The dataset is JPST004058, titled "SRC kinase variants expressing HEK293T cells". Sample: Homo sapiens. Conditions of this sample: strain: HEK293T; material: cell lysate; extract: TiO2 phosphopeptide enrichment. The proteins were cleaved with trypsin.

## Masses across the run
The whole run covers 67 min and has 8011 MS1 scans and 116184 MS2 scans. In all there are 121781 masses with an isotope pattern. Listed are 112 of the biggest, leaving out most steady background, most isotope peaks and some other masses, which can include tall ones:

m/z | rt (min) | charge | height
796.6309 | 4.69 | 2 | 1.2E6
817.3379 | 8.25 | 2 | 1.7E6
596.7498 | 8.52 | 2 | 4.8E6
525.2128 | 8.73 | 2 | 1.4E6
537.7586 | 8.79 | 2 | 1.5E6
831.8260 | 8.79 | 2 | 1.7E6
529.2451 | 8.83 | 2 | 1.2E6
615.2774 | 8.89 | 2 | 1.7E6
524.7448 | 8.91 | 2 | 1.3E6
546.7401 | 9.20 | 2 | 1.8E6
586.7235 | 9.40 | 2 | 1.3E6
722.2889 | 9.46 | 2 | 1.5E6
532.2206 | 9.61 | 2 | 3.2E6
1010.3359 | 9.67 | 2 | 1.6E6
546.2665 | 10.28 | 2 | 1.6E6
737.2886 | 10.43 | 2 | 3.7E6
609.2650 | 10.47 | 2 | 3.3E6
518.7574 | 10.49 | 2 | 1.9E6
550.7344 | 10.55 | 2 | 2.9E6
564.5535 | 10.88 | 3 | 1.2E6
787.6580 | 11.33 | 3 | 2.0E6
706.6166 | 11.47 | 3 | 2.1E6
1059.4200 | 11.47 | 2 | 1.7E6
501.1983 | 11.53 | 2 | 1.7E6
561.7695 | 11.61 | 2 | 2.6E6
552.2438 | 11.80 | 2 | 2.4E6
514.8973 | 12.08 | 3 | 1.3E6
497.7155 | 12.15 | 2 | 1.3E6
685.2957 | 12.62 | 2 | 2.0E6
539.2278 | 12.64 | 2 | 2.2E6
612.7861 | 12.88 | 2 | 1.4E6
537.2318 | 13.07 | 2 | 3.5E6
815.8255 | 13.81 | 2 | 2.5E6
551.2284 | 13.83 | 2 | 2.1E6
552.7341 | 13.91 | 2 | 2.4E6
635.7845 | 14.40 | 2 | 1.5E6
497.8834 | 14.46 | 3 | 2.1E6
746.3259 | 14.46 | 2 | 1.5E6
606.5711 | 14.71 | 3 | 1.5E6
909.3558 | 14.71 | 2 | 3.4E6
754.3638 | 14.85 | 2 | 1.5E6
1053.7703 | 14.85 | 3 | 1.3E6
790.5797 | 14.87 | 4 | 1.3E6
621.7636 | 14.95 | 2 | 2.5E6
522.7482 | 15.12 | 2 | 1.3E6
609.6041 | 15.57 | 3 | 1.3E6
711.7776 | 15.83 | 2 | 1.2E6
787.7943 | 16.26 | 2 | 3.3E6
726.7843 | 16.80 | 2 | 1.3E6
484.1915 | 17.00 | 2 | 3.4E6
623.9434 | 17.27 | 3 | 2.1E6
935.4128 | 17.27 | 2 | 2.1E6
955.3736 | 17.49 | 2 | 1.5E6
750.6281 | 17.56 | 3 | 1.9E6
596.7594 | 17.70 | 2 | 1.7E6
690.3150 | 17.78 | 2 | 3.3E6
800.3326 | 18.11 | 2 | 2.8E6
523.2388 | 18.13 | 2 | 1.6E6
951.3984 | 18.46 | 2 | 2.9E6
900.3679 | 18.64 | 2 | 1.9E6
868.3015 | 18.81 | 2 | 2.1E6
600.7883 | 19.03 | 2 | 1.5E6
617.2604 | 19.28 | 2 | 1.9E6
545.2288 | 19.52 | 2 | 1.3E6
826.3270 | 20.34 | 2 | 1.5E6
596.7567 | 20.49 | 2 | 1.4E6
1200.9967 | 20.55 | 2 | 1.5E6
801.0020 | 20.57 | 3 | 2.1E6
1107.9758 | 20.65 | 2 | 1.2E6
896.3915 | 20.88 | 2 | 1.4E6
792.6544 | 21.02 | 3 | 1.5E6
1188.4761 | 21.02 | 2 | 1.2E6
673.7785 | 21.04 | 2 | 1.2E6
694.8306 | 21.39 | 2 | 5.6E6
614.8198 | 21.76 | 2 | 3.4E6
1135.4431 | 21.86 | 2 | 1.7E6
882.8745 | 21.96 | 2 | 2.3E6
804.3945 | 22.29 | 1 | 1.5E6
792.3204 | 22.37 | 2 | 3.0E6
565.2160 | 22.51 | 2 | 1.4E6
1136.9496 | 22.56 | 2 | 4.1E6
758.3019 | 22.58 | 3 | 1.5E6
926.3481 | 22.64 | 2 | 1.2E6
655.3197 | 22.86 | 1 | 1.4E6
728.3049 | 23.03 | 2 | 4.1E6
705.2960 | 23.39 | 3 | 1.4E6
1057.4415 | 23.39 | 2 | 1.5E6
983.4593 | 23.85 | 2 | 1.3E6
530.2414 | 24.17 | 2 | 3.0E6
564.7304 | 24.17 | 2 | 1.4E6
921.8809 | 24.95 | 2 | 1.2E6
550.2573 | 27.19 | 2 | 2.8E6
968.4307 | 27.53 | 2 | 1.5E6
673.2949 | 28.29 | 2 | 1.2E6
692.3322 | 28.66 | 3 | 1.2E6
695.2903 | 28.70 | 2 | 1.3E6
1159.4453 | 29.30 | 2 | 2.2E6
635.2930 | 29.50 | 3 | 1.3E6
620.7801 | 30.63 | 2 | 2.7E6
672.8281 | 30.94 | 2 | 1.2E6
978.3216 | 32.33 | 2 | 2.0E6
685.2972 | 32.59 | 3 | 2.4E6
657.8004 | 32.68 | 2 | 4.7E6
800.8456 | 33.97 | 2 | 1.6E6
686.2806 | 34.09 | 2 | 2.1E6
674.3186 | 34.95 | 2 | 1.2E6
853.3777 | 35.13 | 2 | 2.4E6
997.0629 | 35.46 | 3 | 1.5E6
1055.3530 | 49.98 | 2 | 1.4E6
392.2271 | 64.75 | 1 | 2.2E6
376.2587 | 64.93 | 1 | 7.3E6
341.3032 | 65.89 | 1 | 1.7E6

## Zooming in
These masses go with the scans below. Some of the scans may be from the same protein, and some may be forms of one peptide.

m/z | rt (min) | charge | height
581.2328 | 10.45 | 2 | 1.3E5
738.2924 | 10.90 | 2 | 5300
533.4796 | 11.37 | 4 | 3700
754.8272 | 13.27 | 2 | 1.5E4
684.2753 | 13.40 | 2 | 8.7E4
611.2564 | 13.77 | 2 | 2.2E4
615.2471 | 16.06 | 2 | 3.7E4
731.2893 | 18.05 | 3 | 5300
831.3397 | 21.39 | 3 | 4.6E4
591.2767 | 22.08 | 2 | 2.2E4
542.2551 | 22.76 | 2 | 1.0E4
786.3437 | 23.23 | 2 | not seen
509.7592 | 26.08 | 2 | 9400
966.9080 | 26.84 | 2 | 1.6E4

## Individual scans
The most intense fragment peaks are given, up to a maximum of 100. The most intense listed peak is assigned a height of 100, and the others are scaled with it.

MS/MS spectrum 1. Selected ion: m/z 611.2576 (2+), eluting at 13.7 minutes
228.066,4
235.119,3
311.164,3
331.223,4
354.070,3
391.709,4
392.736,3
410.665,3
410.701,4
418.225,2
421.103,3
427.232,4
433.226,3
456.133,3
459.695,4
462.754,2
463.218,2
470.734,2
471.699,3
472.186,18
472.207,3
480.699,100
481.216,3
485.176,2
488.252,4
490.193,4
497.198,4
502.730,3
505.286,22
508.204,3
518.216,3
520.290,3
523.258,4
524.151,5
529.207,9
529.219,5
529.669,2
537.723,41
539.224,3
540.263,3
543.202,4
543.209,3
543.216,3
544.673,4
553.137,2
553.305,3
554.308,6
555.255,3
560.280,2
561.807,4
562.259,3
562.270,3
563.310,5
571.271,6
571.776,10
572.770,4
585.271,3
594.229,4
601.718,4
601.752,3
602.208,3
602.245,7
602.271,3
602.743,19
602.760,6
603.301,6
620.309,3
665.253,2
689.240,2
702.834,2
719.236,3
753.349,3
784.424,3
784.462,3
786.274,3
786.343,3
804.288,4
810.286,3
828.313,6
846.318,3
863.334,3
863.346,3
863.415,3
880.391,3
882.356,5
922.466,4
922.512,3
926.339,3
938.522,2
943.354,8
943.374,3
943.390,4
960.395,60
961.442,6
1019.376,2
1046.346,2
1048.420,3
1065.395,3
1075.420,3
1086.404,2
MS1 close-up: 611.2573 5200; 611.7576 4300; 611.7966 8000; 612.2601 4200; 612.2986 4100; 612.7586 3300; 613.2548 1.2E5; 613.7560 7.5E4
Proposed sequence: FNPY[+79.9663]DSSRR (very strong, 99%)
Protein: Msx2-interacting protein (SPEN, Q96T58)
Marked peaks: 331.22 [y2+], 471.70 [y7-H2O++], 472.19 [y7-NH3++], 480.70 [y7++], 488.25 [y4-NH3+], 505.29 [y4+], 529.21 [y8-NH3++], 537.72 [y8++], 562.27 [parent-H3PO4++], 602.21 [b4+], 602.25 [parent-H2O++], 602.74 [parent-NH3++], 620.31 [y5+], 846.32 [y6-NH3+], 863.35 [y6+], 943.37 [y7-NH3+], 960.40 [y7+]

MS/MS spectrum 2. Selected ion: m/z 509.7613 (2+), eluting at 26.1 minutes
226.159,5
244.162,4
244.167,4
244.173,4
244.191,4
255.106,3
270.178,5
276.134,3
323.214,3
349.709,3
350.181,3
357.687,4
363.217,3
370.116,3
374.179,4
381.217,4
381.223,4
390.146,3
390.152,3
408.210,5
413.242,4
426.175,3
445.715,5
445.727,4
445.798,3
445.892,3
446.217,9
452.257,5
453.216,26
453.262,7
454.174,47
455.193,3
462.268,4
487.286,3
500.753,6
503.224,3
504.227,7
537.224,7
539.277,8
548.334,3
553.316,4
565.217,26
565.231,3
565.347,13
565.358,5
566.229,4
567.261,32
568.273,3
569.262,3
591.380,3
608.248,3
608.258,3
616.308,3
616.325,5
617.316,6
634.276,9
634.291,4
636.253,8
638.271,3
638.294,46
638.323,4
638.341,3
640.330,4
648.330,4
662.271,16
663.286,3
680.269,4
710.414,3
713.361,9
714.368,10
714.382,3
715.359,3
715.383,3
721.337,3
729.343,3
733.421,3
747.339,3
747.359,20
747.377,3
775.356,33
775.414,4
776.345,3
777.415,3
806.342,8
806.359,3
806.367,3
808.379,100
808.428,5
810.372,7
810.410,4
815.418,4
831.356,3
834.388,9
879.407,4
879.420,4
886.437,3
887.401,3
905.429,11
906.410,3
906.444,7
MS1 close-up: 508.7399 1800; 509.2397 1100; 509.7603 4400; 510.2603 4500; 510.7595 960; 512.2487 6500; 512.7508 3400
Proposed sequence: none found

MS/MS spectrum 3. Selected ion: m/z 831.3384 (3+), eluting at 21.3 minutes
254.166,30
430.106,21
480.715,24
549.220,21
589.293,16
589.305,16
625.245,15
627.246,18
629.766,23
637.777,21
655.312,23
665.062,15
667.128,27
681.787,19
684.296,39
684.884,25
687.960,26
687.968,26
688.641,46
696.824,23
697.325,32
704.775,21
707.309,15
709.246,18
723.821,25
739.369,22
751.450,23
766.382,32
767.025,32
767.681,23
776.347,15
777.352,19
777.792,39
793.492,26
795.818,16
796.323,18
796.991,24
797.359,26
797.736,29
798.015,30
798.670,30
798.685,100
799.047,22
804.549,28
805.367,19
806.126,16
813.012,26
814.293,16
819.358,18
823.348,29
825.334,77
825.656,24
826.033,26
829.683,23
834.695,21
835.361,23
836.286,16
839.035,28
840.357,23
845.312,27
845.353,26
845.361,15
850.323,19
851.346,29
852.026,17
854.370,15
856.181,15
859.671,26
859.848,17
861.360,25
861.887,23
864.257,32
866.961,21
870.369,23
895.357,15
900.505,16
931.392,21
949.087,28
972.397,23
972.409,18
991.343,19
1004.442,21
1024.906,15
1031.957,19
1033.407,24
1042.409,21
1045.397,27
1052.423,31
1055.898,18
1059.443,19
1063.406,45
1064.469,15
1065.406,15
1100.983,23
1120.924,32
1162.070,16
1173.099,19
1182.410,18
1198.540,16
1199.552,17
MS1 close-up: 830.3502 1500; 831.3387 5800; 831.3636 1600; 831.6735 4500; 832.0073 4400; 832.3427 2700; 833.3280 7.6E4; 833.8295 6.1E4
Proposed sequence: no peptide assigned

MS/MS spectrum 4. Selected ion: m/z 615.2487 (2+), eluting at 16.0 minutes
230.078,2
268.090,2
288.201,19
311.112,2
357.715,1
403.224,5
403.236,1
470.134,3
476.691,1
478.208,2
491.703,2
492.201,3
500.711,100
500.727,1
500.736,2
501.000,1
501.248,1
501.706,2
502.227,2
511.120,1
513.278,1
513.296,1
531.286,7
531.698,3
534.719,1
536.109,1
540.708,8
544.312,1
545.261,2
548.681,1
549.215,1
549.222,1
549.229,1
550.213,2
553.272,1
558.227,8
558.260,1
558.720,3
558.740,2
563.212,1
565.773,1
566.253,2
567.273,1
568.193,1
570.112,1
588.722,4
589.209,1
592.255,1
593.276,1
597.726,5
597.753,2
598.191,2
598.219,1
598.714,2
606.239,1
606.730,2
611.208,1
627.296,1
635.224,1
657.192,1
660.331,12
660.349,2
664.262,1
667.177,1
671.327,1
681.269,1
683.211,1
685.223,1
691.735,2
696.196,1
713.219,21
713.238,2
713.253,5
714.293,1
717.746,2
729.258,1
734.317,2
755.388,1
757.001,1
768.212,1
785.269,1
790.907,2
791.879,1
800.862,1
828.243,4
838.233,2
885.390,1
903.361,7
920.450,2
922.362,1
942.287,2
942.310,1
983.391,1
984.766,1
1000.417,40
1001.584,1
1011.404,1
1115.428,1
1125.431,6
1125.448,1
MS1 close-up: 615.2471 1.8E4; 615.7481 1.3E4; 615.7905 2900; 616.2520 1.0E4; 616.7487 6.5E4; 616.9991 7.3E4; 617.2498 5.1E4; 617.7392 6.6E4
Proposed sequence: NDPY[+79.9663]EQDIR (very strong, 99%)
Protein: Msx2-interacting protein (SPEN, Q96T58)
Marked peaks: 230.08 [b2+], 288.20 [y2+], 403.22 [y3+], 470.13 [int(PY[+79.9663]E)], 491.70 [y7-H2O++], 492.20 [y7-NH3++], 500.71 [y7++], 513.28 [y4-H2O+], 531.29 [y4+], 549.22 [y8-H2O++], 558.23 [y8++], 566.25 [parent-H3PO4++], 598.19 [int(PY[+79.9663]EQ)], 606.24 [parent-H2O++], 606.73 [parent-NH3++], 660.33 [y5+], 713.22 [int(PY[+79.9663]EQD)], 903.36 [y6+], 942.29 [b7+], 983.39 [y7-NH3+], 1000.42 [y7+], 1115.43 [y8+]

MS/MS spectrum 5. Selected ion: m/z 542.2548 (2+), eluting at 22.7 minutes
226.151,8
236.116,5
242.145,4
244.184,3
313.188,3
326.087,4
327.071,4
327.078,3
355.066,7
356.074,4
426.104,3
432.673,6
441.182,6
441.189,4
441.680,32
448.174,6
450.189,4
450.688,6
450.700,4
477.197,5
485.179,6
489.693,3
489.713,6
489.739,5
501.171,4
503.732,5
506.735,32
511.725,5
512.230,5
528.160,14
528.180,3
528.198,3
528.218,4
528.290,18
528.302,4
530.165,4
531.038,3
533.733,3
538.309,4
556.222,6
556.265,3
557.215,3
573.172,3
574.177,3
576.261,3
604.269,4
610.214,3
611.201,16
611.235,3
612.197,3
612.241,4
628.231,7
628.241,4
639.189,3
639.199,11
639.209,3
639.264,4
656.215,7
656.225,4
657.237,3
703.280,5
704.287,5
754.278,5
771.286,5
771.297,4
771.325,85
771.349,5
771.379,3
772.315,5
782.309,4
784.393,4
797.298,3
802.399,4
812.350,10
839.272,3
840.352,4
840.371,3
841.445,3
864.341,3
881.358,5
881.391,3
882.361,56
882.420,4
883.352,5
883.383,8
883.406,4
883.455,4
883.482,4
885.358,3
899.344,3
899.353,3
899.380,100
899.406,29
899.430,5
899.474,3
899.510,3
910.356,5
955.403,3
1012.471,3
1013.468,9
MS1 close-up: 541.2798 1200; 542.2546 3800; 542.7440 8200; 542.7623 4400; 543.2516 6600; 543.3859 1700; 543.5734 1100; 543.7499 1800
Proposed sequence: ALQY[+79.9663]FHPK (very strong, 99%)
Protein: Interferon-stimulated 20 kDa exonuclease-like 2 (ISG20L2, Q9H9L3)
Marked peaks: 313.19 [b3+], 441.68 [y6-NH3++], 450.19 [y6++], 485.18 [int(LQY[+79.9663])], 506.74 [y7++], 528.22 [a4+], 528.29 [y4+], 533.73 [parent-NH3++], 556.22 [b4+], 656.23 [int(QY[+79.9663]FH)], 703.28 [b5+], 771.33 [y5+], 812.35 [a6+], 840.35 [b6+], 882.36 [y6-NH3+], 899.38 [y6+], 1012.47 [y7+]

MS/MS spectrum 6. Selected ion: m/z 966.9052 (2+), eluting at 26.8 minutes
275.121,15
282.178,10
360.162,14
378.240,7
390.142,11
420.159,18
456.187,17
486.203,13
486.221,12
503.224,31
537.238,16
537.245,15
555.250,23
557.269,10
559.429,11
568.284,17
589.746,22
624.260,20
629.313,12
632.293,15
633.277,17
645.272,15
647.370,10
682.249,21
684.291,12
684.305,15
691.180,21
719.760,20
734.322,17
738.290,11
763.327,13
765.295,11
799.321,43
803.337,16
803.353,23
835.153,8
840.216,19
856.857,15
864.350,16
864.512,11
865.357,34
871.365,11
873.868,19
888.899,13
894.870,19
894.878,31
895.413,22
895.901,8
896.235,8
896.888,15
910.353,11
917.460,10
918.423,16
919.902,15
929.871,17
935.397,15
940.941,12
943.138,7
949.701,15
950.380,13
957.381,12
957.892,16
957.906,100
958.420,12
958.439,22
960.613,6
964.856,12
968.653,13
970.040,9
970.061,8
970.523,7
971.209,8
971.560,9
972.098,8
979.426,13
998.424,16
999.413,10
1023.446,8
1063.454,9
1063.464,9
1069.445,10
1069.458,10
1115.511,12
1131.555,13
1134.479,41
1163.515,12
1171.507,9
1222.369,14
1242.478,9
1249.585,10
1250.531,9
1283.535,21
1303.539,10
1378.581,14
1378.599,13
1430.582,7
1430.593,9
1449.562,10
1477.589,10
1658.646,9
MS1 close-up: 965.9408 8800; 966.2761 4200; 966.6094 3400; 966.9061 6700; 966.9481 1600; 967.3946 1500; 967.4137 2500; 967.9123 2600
Proposed sequence: SGHSSVEDAQATMELY[+79.9663]K (very strong, 99%)
Protein: Interferon-stimulated 20 kDa exonuclease-like 2 (ISG20L2, Q9H9L3)
Marked peaks: 390.14 [y2+], 456.19 [b5+], 486.20 [y3-NH3+], 503.22 [y3+], 537.25 [b6-H2O+], 555.25 [b6+], 684.29 [b7+], 763.33 [b15-H2O++], 799.32 [b8+], 864.35 [y6+], 894.88 [y15++], 935.40 [y7+], 957.91 [parent-H2O++], 998.42 [b10+], 1063.45 [y8+], 1069.46 [b11+], 1134.48 [y9+], 1283.54 [b13-H2O+], 1378.58 [y11+], 1430.58 [b14+]

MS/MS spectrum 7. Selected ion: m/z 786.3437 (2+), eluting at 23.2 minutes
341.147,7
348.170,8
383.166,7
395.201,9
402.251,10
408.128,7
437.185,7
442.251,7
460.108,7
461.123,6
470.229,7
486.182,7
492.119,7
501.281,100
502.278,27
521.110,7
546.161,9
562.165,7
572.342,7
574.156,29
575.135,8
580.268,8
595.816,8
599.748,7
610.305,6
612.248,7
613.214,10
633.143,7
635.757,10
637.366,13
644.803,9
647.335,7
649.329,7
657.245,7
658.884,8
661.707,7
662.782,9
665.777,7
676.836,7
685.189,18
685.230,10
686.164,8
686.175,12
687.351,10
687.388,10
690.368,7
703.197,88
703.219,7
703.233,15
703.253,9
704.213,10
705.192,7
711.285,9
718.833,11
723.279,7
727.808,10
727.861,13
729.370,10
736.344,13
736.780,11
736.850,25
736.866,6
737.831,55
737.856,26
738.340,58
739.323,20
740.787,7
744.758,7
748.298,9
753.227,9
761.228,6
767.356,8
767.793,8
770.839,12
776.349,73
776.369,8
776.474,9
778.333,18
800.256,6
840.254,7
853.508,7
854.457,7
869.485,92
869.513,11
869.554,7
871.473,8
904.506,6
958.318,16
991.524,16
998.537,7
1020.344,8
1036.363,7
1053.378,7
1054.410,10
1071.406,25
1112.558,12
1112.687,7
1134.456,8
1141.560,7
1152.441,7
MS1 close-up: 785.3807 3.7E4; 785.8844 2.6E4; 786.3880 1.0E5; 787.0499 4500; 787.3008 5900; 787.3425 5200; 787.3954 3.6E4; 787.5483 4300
Proposed sequence: TDY[+79.9663]NEPGTIPSAAR (strong, 90%)
Protein: Msx2-interacting protein (SPEN, Q96T58)
Marked peaks: 341.15 [int(NEP)], 460.11 [b3+], 501.28 [y5+], 546.16 [a4+], 574.16 [b4+], 685.19 [b5-H2O+], 686.18 [b5-NH3+], 703.20 [b5+], 800.26 [b6+], 840.25 [b7-NH3+], 869.49 [y9+], 958.32 [b8+], 998.54 [y10+], 1053.38 [b9-H2O+], 1071.41 [b9+], 1112.56 [y11+]

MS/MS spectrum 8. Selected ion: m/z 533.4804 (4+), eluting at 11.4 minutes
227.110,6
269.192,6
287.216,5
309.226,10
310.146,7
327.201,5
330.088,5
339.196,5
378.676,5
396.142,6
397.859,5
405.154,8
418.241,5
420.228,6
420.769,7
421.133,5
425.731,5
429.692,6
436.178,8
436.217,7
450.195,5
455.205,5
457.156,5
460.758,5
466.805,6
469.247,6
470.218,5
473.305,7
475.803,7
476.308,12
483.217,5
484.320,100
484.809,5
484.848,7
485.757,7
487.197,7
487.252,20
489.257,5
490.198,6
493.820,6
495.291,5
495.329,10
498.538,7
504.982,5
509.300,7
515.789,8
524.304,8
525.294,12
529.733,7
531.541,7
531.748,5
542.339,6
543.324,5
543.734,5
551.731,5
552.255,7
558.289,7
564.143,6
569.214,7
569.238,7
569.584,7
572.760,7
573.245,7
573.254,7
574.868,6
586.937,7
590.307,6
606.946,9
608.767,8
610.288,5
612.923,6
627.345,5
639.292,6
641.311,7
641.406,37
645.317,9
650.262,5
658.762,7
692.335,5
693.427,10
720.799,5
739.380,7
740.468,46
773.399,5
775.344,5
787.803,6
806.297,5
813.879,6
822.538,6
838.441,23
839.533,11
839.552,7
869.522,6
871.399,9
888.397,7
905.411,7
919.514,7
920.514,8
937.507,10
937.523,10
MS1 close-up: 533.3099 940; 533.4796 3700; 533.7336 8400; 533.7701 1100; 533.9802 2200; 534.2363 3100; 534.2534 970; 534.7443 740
Proposed sequence: QEDTENHPKT[+79.9663]PESAPENK (moderate, 80%); alternatively QEDTENHPKTPES[+79.9663]APENK (very weak, 10%)
Same sequence; the site is what is uncertain.
Protein: Msx2-interacting protein (SPEN, Q96T58)
Marked peaks, assuming the first: 378.68 [y7-H2O++], 436.22 [y8++], 457.16 [b4-NH3+], 469.25 [y4-H2O+], 470.22 [y4-NH3+], 487.25 [y4+], 558.29 [y5+], 586.94 [y15+++], 590.31 [y11-H3PO4++], 639.29 [y11++], 645.32 [y6+], 871.40 [y8+], 888.40 [y16-H3PO4++]

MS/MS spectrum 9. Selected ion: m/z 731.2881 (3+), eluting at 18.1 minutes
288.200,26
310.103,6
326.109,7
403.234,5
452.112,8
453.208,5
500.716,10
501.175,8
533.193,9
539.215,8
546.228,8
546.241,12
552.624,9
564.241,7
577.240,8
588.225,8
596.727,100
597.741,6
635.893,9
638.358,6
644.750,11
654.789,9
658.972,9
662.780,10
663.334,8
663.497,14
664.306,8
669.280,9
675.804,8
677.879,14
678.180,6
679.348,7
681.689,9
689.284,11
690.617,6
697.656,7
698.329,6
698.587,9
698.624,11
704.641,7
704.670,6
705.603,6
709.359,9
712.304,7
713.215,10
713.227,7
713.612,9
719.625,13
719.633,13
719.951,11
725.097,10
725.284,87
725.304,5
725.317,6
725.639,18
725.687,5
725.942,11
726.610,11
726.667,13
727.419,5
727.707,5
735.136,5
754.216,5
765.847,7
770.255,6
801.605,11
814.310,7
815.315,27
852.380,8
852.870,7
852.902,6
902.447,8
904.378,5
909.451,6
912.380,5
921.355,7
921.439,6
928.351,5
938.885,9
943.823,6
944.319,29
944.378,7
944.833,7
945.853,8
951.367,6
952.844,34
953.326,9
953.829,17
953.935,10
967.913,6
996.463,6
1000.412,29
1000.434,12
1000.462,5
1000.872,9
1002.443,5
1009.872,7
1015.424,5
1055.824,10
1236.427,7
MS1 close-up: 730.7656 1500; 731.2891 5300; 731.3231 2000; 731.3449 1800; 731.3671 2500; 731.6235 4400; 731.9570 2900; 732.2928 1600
Compared with scan 4, this peptide measures about 962.36 Da heavier. The peaks in common include scan 4's y2+, y3+, y7+ and y7++.
Proposed sequence: EYRDY[+79.9663]RNDPY[+79.9663]EQDIR (moderate, 75%); alternatively EY[+79.9663]RDYRNDPY[+79.9663]EQDIR (very weak, 15%)
Same sequence; the site is what is uncertain.
Protein: Msx2-interacting protein (SPEN, Q96T58)
Marked peaks, assuming the first: 288.20 [y2+], 403.23 [y3+], 500.72 [y7++], 539.22 [b7++], 546.23 [b4-H2O+], 564.24 [b4+], 588.23 [b8-NH3++], 596.73 [b8++], 698.62 [parent-H3PO4+++], 725.28 [parent-H2O+++], 943.82 [b13-H2O++], 944.32 [b13-NH3++], 952.84 [b13++], 1000.41 [y7+], 1000.87 [b14-NH3++]

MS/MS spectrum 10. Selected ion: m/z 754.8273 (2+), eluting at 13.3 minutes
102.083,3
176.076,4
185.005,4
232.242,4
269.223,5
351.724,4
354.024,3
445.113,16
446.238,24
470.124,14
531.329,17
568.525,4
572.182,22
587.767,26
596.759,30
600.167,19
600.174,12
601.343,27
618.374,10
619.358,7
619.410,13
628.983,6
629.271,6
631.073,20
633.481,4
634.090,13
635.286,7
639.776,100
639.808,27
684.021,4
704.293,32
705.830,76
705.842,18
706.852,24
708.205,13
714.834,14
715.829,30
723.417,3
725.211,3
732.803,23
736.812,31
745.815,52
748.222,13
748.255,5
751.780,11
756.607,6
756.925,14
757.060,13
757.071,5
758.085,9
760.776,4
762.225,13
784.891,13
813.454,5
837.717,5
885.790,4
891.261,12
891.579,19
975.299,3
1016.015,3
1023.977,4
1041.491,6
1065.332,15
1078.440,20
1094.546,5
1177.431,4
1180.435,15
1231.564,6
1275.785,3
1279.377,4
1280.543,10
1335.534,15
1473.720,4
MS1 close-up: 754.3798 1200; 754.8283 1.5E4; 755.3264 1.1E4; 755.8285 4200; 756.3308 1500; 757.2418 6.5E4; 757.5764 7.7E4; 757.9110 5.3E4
Proposed sequence: TESGY[+79.9663]GSESSLRR (strong, 90%)
Protein: Ceramide transfer protein (CERT1, Q9Y5P4)
Marked peaks: 446.24 [y8++], 531.33 [y4+], 600.17 [b5-H2O+], 601.34 [y5-NH3+], 618.37 [y5+], 639.78 [y11++], 704.29 [y12++], 705.83 [parent-H3PO4++], 745.82 [parent-H2O++], 762.23 [b7+], 891.26 [b8+], 1065.33 [b10+]

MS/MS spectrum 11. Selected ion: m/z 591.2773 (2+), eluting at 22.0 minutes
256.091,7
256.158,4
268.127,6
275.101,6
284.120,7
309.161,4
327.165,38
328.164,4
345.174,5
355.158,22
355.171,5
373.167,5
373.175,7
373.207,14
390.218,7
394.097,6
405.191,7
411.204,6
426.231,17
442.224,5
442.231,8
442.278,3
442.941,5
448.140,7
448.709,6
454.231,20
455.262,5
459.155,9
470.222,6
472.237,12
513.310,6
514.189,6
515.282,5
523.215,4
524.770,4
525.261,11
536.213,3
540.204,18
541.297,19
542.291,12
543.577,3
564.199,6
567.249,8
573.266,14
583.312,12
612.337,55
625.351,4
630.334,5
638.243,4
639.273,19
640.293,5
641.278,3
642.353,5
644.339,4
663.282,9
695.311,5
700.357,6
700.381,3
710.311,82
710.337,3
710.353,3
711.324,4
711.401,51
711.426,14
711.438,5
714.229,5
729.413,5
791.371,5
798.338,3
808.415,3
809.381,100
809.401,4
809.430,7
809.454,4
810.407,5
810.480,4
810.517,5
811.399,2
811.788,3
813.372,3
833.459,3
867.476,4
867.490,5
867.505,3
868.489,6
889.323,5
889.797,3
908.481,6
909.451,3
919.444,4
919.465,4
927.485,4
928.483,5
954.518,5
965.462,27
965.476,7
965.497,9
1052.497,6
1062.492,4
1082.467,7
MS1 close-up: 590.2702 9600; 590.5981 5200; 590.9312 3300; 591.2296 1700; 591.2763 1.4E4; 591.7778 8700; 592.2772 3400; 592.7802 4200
Proposed sequence: ESGVVAVS[+79.9663]PEK (very strong, 99%)
Protein: Msx2-interacting protein (SPEN, Q96T58)
Marked peaks: 256.09 [b3-H2O+], 345.17 [a4+], 355.16 [b4-H2O+], 373.18 [b4+], 373.21 [y3+], 394.10 [int(S[+79.9663]PE)], 405.19 [y7++], 442.23 [y4-H3PO4+], 454.23 [b5-H2O+], 472.24 [b5+], 525.26 [b6-H2O+], 540.20 [y4+], 541.30 [y5-H3PO4+], 542.29 [parent-H3PO4++], 612.34 [y6-H3PO4+], 639.27 [y5+], 642.35 [b7+], 710.31 [y6+], 711.40 [y7-H3PO4+], 791.37 [y7-H2O+], 808.42 [b9-H3PO4+], 809.38 [y7+], 810.48 [y8-H3PO4+], 867.49 [y9-H3PO4+], 954.52 [y10-H3PO4+], 965.48 [y9+], 1052.50 [y10+]

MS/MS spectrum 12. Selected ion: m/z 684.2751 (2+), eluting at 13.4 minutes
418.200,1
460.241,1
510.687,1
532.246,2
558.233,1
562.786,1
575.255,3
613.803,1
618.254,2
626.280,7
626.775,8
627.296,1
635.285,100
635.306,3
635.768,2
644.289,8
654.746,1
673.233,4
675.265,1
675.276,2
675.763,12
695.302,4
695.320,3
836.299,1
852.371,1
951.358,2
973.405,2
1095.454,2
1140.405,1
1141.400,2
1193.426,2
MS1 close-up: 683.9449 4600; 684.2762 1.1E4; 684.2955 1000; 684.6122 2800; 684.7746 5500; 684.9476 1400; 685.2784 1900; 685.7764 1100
Proposed sequence: RAS[+79.9663]YDYNQDR (very strong, 99%)
Protein: Msx2-interacting protein (SPEN, Q96T58)
Marked peaks: 418.20 [y3+], 532.25 [y4+], 575.26 [b5-H3PO4+], 635.29 [parent-H3PO4++], 673.23 [b5+], 675.27 [parent-H2O++], 675.76 [parent-NH3++], 695.30 [y5+], 836.30 [b6+], 852.37 [b7-H3PO4+], 973.41 [y7+], 1095.45 [b9-H3PO4+], 1140.41 [y8+], 1193.43 [b9+]

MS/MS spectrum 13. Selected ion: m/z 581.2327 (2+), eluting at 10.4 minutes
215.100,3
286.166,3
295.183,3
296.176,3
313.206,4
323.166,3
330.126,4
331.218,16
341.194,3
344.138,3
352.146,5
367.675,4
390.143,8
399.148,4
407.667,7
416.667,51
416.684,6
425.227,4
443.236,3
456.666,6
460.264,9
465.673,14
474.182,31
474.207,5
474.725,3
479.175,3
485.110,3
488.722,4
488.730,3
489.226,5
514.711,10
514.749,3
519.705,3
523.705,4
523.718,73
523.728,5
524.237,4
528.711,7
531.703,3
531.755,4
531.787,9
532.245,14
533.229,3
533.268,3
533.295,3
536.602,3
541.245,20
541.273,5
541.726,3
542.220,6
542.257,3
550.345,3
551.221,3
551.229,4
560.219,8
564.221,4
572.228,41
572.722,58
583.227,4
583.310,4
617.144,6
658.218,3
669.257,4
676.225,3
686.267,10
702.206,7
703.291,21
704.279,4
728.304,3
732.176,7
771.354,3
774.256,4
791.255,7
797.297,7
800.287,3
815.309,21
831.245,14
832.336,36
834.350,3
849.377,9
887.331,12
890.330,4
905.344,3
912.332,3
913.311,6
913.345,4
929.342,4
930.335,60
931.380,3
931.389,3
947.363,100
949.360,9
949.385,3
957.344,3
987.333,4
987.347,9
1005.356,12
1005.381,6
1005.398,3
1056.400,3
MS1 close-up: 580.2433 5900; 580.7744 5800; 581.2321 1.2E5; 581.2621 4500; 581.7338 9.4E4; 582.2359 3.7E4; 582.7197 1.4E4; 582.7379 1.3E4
Proposed sequence: DVDEY[+79.9663]ERR (very strong, 99%)
Protein: Msx2-interacting protein (SPEN, Q96T58)
Marked peaks: 215.10 [b2+], 313.21 [y2-H2O+], 330.13 [b3+], 331.22 [y2+], 352.15 [y4++], 407.67 [y5-H2O++], 416.67 [y5++], 443.24 [y3-NH3+], 460.26 [y3+], 465.67 [y6-NH3++], 474.18 [y6++], 514.71 [y7-H2O++], 523.72 [y7++], 532.25 [parent-H3PO4++], 572.23 [parent-H2O++], 572.72 [parent-NH3++], 617.14 [int(DEY[+79.9663]E)], 658.22 [int(EY[+79.9663]ER)], 686.27 [y4-NH3+], 702.21 [b5+], 703.29 [y4+], 815.31 [y5-NH3+], 831.25 [b6+], 832.34 [y5+], 929.34 [y6-H2O+], 930.34 [y6-NH3+], 947.36 [y6+], 987.35 [b7+]

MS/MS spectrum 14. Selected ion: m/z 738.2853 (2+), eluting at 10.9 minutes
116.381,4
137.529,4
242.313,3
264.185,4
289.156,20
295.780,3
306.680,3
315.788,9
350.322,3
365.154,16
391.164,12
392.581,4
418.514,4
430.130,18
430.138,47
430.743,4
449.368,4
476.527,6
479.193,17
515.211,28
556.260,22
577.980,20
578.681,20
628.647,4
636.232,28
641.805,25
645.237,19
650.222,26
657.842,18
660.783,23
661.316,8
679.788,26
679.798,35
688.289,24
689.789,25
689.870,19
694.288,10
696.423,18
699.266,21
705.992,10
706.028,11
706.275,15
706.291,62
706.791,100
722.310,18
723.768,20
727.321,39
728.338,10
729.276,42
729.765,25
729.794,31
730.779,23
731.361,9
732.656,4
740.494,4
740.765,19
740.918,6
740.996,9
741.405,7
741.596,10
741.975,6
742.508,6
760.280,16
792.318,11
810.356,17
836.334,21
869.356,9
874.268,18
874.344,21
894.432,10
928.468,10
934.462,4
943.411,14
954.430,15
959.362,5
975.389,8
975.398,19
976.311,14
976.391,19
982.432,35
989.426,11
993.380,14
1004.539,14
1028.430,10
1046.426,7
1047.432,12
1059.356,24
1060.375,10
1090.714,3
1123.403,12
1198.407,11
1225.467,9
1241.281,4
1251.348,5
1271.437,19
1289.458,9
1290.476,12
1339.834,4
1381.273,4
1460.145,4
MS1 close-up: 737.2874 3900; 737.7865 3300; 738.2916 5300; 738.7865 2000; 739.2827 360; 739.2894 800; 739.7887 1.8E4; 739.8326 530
Proposed sequence: SVY[+79.9663]ATM[+15.9949]GDHENR (very strong, 99%)
Protein: Msx2-interacting protein (SPEN, Q96T58)
Marked peaks: 289.16 [y2+], 430.14 [b3+], 479.19 [y8-H2O++], 515.21 [y9-NH3++], 636.23 [y10-H2O++], 645.24 [y10++], 727.32 [y6+], 729.28 [parent-H2O++], 729.77 [parent-NH3++], 874.34 [y7+], 975.40 [y8+], 982.43 [y9-CH4SO+], 1028.43 [y9-H2O+], 1046.43 [y9+], 1123.40 [b10-CH4SO+], 1225.47 [y10-CH4SO+], 1271.44 [y10-H2O+], 1289.46 [y10+]

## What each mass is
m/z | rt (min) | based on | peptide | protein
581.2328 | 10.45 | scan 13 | DVDEY[+79.9663]ERR | SPEN
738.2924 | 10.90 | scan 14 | SVY[+79.9663]ATM[+15.9949]GDHENR | SPEN
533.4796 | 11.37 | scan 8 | QEDTENHPKT[+79.9663]PESAPENK (site uncertain) | SPEN
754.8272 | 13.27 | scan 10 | TESGY[+79.9663]GSESSLRR | CERT1
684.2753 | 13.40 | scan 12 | RAS[+79.9663]YDYNQDR | SPEN
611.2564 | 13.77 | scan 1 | FNPY[+79.9663]DSSRR | SPEN
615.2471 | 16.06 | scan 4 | NDPY[+79.9663]EQDIR | SPEN
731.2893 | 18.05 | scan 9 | EYRDY[+79.9663]RNDPY[+79.9663]EQDIR (site uncertain) | SPEN
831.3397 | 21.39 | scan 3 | not assigned | -
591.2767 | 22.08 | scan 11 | ESGVVAVS[+79.9663]PEK | SPEN
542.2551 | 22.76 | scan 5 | ALQY[+79.9663]FHPK | ISG20L2
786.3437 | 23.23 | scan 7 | TDY[+79.9663]NEPGTIPSAAR | SPEN
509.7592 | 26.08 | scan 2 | not assigned | -
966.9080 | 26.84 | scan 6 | SGHSSVEDAQATMELY[+79.9663]K | ISG20L2

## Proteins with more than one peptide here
- Scans 1, 4, 7, 8, 9, 11, 12, 13 and 14: 9 peptides of Msx2-interacting protein (SPEN, Q96T58). These scans cover residues 76-89, 621-630, 679-693, 1198-1205, 1309-1317, 1610-1627, 1906-1917 and 2113-2123 of its 3664 residues.
- Scans 5 and 6: 2 peptides of Interferon-stimulated 20 kDa exonuclease-like 2 (ISG20L2, Q9H9L3). These scans cover residues 270-277 and 320-336 of its 353 residues.